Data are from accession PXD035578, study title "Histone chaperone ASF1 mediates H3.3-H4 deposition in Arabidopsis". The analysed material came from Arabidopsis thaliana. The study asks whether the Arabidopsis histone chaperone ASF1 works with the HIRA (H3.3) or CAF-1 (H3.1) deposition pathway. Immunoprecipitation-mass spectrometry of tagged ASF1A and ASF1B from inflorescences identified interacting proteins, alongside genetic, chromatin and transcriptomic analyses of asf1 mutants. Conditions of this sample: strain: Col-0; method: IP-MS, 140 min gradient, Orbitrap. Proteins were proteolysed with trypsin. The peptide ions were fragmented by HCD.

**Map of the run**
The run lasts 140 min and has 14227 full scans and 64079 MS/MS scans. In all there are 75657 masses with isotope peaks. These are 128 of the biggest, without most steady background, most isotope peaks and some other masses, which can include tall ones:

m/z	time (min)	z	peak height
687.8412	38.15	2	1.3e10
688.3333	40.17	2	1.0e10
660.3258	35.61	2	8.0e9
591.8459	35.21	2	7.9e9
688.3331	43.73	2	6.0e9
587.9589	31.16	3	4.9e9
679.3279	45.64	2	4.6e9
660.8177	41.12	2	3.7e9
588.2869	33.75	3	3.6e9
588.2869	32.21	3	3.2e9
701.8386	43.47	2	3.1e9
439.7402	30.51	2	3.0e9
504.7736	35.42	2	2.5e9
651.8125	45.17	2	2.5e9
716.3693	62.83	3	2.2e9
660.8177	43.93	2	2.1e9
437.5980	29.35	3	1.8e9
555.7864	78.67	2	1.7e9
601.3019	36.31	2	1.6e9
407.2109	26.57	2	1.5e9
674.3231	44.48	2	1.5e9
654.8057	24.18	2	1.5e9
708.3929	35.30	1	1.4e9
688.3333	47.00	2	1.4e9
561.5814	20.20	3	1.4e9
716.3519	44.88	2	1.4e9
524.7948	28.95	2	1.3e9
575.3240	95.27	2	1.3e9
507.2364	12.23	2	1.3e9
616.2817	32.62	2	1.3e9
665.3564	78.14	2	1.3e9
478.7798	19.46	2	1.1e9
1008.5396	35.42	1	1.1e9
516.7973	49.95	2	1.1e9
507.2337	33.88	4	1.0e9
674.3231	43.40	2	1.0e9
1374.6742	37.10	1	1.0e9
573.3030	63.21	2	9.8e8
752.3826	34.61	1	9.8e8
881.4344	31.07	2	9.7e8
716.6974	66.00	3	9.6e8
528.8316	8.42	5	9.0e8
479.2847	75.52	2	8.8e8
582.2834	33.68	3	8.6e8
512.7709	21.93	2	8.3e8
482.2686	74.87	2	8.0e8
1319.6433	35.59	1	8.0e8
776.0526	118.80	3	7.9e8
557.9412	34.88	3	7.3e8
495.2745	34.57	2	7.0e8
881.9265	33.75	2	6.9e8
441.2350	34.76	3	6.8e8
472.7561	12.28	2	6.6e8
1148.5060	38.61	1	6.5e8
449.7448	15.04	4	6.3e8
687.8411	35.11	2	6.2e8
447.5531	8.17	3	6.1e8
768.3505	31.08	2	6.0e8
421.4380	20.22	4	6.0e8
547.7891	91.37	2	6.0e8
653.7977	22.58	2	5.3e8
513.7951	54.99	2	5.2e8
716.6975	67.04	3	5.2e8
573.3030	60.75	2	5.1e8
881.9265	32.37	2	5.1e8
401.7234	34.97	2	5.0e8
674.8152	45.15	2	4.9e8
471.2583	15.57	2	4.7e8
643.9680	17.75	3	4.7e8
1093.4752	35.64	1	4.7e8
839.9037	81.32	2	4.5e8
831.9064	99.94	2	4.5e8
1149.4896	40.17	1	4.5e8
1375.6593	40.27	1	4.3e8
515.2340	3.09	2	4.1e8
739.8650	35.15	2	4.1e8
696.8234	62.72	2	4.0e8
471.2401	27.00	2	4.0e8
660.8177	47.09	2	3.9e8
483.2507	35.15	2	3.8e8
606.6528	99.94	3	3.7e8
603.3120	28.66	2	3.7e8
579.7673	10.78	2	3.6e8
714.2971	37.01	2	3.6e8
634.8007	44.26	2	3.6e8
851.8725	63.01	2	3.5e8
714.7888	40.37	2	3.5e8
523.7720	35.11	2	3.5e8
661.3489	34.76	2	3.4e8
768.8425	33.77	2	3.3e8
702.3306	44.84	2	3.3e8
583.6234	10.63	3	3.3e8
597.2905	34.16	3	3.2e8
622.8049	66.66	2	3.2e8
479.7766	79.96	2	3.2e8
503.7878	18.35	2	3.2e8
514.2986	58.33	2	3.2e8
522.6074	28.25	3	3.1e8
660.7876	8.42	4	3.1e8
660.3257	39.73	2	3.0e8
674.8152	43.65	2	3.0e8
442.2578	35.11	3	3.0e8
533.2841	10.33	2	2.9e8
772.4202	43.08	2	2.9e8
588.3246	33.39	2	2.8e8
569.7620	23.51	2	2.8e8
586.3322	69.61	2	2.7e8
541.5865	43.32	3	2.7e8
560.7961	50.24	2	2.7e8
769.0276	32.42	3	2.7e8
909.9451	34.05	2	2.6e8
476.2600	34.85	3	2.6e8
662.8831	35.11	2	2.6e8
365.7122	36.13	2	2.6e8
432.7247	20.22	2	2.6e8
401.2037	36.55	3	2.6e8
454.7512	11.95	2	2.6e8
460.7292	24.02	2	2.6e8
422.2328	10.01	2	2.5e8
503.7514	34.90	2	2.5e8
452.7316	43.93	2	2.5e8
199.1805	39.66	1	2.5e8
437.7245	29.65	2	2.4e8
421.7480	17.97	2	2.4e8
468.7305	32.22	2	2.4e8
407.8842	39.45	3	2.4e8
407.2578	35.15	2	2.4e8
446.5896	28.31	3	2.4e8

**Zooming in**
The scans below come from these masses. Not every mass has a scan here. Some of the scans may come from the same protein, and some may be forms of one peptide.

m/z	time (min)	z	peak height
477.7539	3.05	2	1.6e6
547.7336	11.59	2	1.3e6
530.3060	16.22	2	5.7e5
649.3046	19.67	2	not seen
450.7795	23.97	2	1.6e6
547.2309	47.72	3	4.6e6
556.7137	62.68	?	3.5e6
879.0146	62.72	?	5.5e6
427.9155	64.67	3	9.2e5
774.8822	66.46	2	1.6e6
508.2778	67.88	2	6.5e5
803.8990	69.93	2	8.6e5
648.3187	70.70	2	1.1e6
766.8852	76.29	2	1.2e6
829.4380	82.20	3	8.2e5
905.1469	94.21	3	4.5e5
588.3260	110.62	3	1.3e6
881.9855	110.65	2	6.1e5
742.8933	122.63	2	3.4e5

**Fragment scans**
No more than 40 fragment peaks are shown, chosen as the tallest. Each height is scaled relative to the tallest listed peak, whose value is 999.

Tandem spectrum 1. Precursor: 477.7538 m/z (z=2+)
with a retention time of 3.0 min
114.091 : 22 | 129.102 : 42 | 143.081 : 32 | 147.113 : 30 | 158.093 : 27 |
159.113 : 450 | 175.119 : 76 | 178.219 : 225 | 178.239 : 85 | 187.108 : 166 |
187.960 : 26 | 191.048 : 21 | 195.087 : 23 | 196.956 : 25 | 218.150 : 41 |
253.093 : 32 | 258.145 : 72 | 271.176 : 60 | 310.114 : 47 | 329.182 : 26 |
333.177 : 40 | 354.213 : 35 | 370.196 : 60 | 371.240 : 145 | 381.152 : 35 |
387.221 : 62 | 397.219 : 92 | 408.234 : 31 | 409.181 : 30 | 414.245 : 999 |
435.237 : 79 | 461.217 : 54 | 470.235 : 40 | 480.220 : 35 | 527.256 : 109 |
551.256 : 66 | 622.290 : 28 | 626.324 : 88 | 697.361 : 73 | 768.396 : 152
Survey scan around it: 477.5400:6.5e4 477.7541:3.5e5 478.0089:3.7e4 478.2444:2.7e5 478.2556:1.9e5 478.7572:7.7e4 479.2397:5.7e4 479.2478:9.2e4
Sequence: no peptide assigned

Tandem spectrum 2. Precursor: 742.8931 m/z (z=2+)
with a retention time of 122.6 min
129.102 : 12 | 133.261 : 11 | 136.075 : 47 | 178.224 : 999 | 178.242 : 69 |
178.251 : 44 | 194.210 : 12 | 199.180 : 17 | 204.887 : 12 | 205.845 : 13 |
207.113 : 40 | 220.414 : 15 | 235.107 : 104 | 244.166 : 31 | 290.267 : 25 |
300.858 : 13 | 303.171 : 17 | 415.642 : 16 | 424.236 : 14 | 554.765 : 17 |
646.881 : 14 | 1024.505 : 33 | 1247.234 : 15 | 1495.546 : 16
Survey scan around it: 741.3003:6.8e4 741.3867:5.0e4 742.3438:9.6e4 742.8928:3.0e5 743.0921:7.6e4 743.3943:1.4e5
Sequence: YALLGDFNFTVPK
P(correct): 90%
Interpreted peaks: b2 at 235.107; immonium Y at 136.075; a2 at 207.113; y9 at 1024.505; y2 at 244.166; y1-H2O at 129.102

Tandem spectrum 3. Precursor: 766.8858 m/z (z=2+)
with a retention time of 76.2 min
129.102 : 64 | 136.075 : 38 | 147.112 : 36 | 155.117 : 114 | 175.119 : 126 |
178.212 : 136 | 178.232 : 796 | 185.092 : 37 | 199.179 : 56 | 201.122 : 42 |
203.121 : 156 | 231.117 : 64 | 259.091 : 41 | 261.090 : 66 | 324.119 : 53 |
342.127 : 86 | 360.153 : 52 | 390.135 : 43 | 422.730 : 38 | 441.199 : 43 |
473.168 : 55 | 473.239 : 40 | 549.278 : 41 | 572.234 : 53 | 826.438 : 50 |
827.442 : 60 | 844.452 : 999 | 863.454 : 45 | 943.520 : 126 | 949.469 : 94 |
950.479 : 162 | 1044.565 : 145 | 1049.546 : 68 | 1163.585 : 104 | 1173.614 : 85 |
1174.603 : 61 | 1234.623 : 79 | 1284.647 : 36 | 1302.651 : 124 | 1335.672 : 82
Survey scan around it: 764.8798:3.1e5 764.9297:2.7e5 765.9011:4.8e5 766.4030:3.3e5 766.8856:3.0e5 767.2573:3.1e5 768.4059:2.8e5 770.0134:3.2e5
Sequence: VMEETVPSGILSDR
P(correct): 90%
Interpreted peaks: y8 at 844.452; a2 at 203.121; y10 at 1044.565; y1 at 175.119; y9 at 943.520; y12 at 1302.651; y11 at 1173.614; internal-ME at 261.090; b2 at 231.117; b5-H2O at 572.234; y8-H2O at 826.438; internal-MEE at 390.135; internal-TV at 201.122; internal-EE at 259.091; y4-NH3 at 473.239; y8^2+ at 422.730; internal-PS at 185.092; y12-H2O at 1284.647

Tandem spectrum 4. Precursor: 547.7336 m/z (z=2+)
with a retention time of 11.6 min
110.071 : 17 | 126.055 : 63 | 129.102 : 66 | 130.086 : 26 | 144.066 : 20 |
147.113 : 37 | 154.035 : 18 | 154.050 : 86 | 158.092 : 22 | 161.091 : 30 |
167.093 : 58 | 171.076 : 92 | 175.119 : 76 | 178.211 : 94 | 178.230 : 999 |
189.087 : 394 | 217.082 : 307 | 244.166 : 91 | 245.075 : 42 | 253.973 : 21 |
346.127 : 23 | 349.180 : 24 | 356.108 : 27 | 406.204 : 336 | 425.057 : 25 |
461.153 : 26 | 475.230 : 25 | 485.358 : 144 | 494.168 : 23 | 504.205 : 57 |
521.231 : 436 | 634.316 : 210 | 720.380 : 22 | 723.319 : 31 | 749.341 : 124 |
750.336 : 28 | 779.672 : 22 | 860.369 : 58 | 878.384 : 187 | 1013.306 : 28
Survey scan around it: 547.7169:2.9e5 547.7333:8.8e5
Sequence: SEEDGNNTTK
P(correct): 90%
Interpreted peaks: a2 at 189.087; b2 at 217.082; y6 at 634.316; y8 at 878.384; y7 at 749.341; y1-H2O at 129.102; y8-H2O at 860.369; y1 at 147.113; y1-NH3 at 130.086; b4 at 461.153; b3 at 346.127

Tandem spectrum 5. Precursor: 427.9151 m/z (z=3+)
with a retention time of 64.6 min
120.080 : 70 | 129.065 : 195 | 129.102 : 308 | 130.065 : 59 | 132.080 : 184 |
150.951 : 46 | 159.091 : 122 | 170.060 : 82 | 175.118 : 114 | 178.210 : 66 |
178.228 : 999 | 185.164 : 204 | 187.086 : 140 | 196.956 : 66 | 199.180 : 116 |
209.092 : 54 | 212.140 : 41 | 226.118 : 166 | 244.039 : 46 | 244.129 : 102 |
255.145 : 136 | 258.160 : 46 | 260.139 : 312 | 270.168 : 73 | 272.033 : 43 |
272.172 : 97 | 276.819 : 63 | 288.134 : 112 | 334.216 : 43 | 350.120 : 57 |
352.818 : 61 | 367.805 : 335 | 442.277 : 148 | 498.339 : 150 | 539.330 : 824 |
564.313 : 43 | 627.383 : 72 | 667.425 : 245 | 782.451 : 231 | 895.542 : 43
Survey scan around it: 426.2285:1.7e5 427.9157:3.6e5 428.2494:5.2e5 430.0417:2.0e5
Sequence: TWVIDKPGLPR
P(correct): 99%
Interpreted peaks: y5 at 539.330; a2 at 260.139; y6 at 667.425; y7 at 782.451; y4 at 442.277; y2-NH3 at 255.145; immonium W at 159.091; y1 at 175.118; b2 at 288.134; y2 at 272.172; y5^2+ at 270.168; y8 at 895.542; y6^2+ at 334.216

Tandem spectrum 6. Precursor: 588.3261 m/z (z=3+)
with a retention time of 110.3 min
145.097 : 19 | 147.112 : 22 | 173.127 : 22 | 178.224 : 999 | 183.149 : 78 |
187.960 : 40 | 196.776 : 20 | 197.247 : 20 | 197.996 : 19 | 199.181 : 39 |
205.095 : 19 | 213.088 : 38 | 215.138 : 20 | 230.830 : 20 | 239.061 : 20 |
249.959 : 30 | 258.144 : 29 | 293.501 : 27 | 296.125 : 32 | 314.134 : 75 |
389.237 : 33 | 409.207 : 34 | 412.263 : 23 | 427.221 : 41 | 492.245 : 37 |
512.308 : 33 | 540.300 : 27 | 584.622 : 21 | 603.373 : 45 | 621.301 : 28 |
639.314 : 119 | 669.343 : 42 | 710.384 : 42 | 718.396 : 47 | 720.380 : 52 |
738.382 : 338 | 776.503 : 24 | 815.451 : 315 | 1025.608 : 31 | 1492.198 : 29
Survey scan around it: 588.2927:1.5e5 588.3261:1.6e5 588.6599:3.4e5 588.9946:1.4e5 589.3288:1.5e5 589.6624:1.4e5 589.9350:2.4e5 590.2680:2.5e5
Sequence: KFESFVPIPDTLLEK
P(correct): 99%
Interpreted peaks: b6 at 738.382; y7 at 815.451; b5 at 639.314; internal-PDT at 314.134; y6 at 718.396; y5 at 603.373; a6 at 710.384; internal-PDTLLE at 669.343; internal-IPDT at 427.221; b4 at 492.245; y3 at 389.237; internal-PDT-H2O at 296.125; y2-H2O at 258.144; b5-H2O at 621.301; internal-PDTLL at 540.300; y1 at 147.112

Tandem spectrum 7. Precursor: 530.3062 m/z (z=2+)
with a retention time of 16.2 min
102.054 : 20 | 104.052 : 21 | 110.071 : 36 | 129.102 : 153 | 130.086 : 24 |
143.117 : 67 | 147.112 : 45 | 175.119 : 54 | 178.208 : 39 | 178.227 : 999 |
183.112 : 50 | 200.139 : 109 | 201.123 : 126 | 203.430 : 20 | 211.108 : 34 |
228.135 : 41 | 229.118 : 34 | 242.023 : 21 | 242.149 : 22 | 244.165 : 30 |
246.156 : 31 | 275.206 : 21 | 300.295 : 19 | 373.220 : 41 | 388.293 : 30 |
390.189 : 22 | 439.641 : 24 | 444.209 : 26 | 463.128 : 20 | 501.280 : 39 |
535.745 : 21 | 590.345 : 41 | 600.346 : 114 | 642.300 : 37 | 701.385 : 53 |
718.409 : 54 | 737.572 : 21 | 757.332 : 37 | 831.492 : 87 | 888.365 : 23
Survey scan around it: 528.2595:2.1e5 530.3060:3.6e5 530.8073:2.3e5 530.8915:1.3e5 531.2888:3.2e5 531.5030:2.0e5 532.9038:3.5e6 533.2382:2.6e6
Sequence: EVLQSDIKK
P(correct): 95%
Interpreted peaks: y1-H2O at 129.102; a2 at 201.123; y7 at 831.492; y6 at 718.409; y6-NH3 at 701.385; y1 at 147.112; y5 at 590.345; b2-H2O at 211.108; b2 at 229.118; y3 at 388.293; internal-LQSD at 444.209; y1-NH3 at 130.086; y2 at 275.206; a1 at 102.054

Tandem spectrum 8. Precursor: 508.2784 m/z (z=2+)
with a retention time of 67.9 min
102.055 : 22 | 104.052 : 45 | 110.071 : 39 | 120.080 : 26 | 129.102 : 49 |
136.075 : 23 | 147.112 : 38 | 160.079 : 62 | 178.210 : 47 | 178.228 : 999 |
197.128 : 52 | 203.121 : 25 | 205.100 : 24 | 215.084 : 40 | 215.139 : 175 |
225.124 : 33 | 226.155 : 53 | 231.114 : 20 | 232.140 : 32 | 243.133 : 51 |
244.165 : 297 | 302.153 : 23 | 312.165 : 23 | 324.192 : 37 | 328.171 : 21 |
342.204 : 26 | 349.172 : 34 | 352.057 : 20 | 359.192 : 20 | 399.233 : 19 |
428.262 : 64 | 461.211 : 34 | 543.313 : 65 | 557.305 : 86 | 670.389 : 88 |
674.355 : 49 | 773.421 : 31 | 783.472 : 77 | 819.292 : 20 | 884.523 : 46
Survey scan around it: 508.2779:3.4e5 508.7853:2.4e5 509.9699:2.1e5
Sequence: ELVMALDPK
P(correct): 99%
Interpreted peaks: y2 at 244.165; a2 at 215.139; y5 at 543.313; y2-H2O at 226.155; b2 at 243.133; y6 at 674.355; y1-H2O at 129.102; immonium M at 104.052; y1 at 147.112; b3-H2O at 324.192; b2-H2O at 225.124; y7 at 773.421; b3 at 342.204; internal-VMA at 302.153; a1 at 102.055; y3 at 359.192
Likely interfering peptide: MTLIEVGPR (2+), giving y4 at 428.262; y5 at 557.305; y6 at 670.389; y7 at 783.472; y8 at 884.523

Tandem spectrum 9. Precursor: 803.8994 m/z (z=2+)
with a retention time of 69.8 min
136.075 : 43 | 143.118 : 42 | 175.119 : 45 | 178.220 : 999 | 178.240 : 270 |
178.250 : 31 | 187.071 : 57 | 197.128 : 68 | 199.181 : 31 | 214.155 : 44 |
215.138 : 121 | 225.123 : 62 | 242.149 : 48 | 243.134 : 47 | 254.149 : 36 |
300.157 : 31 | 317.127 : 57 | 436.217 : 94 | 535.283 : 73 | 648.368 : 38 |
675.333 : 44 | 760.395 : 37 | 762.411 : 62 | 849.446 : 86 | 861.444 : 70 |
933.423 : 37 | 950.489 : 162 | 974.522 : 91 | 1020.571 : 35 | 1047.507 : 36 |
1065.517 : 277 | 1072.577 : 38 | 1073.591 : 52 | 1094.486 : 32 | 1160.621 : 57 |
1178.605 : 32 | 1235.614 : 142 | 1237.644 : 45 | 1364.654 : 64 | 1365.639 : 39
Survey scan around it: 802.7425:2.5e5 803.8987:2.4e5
Sequence: ELEGIDTSNIVSSSR
P(correct): 99%
Interpreted peaks: y10 at 1065.517; y9 at 950.489; y12 at 1235.614; a2 at 215.138; y4 at 436.217; y8 at 849.446; y5 at 535.283; y13 at 1364.654; y7 at 762.411; b2-H2O at 225.123; b2 at 243.134; y1 at 175.119; y6 at 648.368; y10-H2O at 1047.507; y11 at 1178.605; internal-LEG at 300.157

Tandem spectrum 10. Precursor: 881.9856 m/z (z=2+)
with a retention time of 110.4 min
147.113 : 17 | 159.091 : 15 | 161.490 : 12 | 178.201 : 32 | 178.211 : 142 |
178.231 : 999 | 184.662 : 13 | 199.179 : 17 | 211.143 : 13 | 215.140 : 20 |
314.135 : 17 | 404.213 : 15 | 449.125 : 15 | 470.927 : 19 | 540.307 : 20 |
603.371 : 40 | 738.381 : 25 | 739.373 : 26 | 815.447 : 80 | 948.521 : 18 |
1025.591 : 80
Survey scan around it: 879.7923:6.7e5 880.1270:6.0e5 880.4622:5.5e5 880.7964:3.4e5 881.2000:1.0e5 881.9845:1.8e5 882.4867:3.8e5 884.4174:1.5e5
Same neutral mass as scan 6, in a different charge state and at about the same time. Recurring here: scan 6's b6, y1, y5 and y7.
Sequence: KFESFVPIPDTLLEK
P(correct): 90%
Interpreted peaks: y9 at 1025.591; y7 at 815.447; y5 at 603.371; b6 at 738.381; b8 at 948.521; y1 at 147.113

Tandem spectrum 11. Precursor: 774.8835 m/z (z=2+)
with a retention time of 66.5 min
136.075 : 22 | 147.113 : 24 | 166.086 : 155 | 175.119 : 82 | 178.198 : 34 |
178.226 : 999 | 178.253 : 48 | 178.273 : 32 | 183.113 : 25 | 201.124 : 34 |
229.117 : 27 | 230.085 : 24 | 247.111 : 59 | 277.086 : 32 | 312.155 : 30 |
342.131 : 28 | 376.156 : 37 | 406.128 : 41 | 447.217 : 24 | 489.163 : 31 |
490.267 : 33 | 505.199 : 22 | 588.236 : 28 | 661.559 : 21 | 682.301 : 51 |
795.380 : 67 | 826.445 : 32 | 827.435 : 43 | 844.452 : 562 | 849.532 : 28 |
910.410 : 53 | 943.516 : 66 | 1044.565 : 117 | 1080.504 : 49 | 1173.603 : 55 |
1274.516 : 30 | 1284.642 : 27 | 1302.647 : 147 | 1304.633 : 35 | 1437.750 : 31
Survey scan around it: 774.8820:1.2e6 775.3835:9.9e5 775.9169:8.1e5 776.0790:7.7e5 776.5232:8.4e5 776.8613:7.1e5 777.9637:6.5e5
Relative to scan 3, this peptide measures about 16.00 Da heavier. Shared peaks include scan 3's y1, y8, y9, y10, y11 and y12. Moved by the same mass: scan 3's b2 to 247.111.
Sequence: VM(+15.99)EETVPSGILSDR
P(correct): 99%
Interpreted peaks: y8 at 844.452; y12 at 1302.647; y10 at 1044.565; y1 at 175.119; y9 at 943.516; b2 at 247.111; y11 at 1173.603; y8-NH3 at 827.435; internal-M(+15.99)EE at 406.128; b3 at 376.156; y4 at 490.267; y8-H2O at 826.445; b3-CH4SO at 312.155; b5-H2O at 588.236; y12-H2O at 1284.642; b2-CH4SO at 183.113; b4 at 505.199

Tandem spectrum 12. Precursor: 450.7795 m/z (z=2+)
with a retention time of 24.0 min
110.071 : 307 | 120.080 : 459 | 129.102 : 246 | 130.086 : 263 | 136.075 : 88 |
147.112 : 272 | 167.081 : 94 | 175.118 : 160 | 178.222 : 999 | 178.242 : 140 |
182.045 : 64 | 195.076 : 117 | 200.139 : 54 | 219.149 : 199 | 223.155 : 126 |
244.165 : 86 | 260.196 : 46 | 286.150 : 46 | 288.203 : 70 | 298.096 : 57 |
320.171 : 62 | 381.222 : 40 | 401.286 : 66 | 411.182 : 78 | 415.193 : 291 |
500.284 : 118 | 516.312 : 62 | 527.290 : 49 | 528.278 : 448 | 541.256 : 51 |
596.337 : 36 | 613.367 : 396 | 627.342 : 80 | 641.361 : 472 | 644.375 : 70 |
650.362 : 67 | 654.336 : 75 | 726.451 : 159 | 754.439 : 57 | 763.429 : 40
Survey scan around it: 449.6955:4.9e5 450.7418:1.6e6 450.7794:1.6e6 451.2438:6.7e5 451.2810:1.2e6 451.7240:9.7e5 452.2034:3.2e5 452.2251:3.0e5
Sequence: REEILIK
P(correct): 95%
Interpreted peaks: b5 at 641.361; b4 at 528.278; a5 at 613.367; b3 at 415.193; y1 at 147.112; y1-NH3 at 130.086; y1-H2O at 129.102; a6 at 726.451; a4 at 500.284; b6 at 754.439; b2 at 286.150; y2 at 260.196

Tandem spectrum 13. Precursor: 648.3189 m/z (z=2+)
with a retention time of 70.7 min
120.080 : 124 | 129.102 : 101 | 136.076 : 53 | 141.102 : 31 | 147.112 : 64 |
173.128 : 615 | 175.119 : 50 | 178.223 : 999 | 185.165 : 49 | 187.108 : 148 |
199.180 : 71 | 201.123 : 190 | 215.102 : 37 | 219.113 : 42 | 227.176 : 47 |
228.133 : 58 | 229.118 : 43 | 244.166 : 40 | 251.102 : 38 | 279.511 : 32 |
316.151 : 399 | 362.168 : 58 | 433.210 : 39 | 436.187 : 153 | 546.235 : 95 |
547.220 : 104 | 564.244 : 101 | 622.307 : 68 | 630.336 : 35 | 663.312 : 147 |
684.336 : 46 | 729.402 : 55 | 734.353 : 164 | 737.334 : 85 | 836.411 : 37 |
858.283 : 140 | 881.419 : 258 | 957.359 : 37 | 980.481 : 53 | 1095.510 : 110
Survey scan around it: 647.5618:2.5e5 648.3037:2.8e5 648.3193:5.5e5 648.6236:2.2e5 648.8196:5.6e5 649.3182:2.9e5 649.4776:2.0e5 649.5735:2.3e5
Sequence: SIDVFAVQC(+57.02)EK
P(correct): 99%
Interpreted peaks: a2 at 173.128; b3 at 316.151; y7 at 881.419; b2 at 201.123; y6 at 734.353; y3 at 436.187; internal-DV-CO at 187.108; y5 at 663.312; immonium F at 120.080; y9 at 1095.510; y4-NH3 at 547.220; y1-H2O at 129.102; y4 at 564.244; y4-H2O at 546.235; y1 at 147.112; internal-DVF at 362.168; internal-VQ at 228.133; y8 at 980.481; internal-ID at 229.118; internal-FA at 219.113; internal-DVFA at 433.210; internal-DV at 215.102

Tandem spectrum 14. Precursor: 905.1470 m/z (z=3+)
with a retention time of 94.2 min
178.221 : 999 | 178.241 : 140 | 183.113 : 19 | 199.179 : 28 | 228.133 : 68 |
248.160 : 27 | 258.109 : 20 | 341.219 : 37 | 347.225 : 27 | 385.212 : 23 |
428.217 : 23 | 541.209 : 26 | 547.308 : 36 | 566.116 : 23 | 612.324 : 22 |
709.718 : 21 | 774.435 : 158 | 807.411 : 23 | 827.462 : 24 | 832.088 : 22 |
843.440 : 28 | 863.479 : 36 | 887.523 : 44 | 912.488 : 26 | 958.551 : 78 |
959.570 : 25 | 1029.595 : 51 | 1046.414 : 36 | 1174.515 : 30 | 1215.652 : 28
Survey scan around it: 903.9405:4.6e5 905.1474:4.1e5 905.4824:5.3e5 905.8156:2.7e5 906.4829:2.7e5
Sequence: INLVKPQESTTASEDAAALGVAAEVTK
P(correct): 90%
Interpreted peaks: y8 at 774.435; y10 at 958.551; b2 at 228.133; y11 at 1029.595; y9 at 887.523; b3 at 341.219; y5 at 547.308; y13 at 1215.652; y2 at 248.160; y3 at 347.225; b15^2+ at 807.411; internal-DAA at 258.109

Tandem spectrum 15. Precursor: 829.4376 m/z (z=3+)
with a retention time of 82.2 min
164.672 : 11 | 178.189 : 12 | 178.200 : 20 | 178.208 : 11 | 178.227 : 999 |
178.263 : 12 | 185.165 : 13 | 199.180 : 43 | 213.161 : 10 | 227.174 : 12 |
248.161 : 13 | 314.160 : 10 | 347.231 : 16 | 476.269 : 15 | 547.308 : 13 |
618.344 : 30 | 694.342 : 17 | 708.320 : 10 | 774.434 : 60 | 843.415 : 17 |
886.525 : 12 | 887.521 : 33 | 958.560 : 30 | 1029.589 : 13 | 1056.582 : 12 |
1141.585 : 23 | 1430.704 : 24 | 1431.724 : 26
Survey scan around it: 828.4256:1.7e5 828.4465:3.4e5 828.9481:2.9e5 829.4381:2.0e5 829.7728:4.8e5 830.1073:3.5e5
Compared with scan 14, the neutral mass is about 227.13 Da lighter. Recurring here: scan 14's y2, y3, y5, y8, y9, y10 and y11.
Sequence: LVKPQESTTASEDAAALGVAAEVTK
P(correct): 90%
Interpreted peaks: y8 at 774.434; y9 at 887.521; y10 at 958.560; y6 at 618.344; y15 at 1431.724; y3 at 347.231; y4 at 476.269; a2 at 185.165; y11 at 1029.589; y5 at 547.308; y2 at 248.161; b2 at 213.161

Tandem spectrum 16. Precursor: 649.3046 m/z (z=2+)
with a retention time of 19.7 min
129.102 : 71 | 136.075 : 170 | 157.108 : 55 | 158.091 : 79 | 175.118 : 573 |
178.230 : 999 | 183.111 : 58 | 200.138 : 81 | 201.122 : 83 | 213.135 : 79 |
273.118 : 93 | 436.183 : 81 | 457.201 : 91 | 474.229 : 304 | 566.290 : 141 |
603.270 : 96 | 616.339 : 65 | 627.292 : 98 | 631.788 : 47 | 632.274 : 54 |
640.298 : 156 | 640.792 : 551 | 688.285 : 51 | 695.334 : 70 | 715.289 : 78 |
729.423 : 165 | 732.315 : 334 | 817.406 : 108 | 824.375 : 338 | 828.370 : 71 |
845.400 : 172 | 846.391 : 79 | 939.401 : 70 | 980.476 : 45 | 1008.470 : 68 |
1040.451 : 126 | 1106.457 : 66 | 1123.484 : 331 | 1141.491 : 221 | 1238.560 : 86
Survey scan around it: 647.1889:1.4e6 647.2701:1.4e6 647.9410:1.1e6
Sequence: RTTDEEIYDR
P(correct): 99%
Interpreted peaks: y1 at 175.118; precursor-NH3^2+ at 640.792; y6 at 824.375; b6 at 732.315; b9 at 1123.484; b4 at 474.229; y9 at 1141.491; b7 at 845.400; immonium Y at 136.075; precursor-H2O^2+ at 640.298; y4 at 566.290; y8 at 1040.451; a7 at 817.406; b5 at 603.270; y2-NH3 at 273.118; b4-NH3 at 457.201; y3-NH3 at 436.183; y1-NH3 at 158.091; b6-NH3 at 715.289; b7-NH3 at 828.370; y7 at 939.401; y5 at 695.334; b9-NH3 at 1106.457; y1-H2O at 157.108

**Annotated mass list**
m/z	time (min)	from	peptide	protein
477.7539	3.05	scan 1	unassigned	-
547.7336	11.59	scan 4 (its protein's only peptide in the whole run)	SEEDGNNTTK	non-specific serine/threonine protein kinase (A0A178V0S2) (rests on one peptide)
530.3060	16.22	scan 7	EVLQSDIKK	hypothetical protein (A0A7G2EVP2)
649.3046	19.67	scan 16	RTTDEEIYDR	STA1
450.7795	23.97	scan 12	REEILIK	hypothetical protein (A0A7G2EVP2)
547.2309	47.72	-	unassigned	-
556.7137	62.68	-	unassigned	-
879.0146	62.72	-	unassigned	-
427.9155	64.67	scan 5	TWVIDKPGLPR	MBD1
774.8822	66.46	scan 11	VM(+15.99)EETVPSGILSDR	MBD1
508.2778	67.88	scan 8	ELVMALDPK	STA1
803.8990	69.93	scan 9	ELEGIDTSNIVSSSR	hypothetical protein (A0A7G2EVP2)
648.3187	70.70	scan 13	SIDVFAVQC(+57.02)EK	MBD1
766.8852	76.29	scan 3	VMEETVPSGILSDR	MBD1
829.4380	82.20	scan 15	LVKPQESTTASEDAAALGVAAEVTK	ECT3
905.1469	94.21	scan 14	INLVKPQESTTASEDAAALGVAAEVTK	ECT3
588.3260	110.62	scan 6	KFESFVPIPDTLLEK	STA1
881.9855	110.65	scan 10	KFESFVPIPDTLLEK	STA1
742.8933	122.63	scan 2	YALLGDFNFTVPK	MBD1

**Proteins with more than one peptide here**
- Scans 2, 3, 5, 11 and 13: 4 peptides of Methyl-CpG-binding domain-containing protein 1 (MBD1, Q5XEN5). These scans cover residues 51-61, 109-119 and 167-193 of its 204 residues.
- Scans 6, 8, 10 and 16: 3 peptides of Protein STABILIZED1 (STA1, Q9ZT71). These scans cover residues 271-285, 291-299 and 360-369 of its 1029 residues.
- Scans 7, 9 and 12: 3 peptides of hypothetical protein (AT9943_LOCUS15017, A0A7G2EVP2). These scans cover residues 170-178, 377-383 and 415-429 of its 504 residues.
- Scans 14 and 15: 2 peptides of YTH domain-containing protein ECT3 (ECT3, F4K1Z0). These scans cover residues 448-474 of its 495 residues.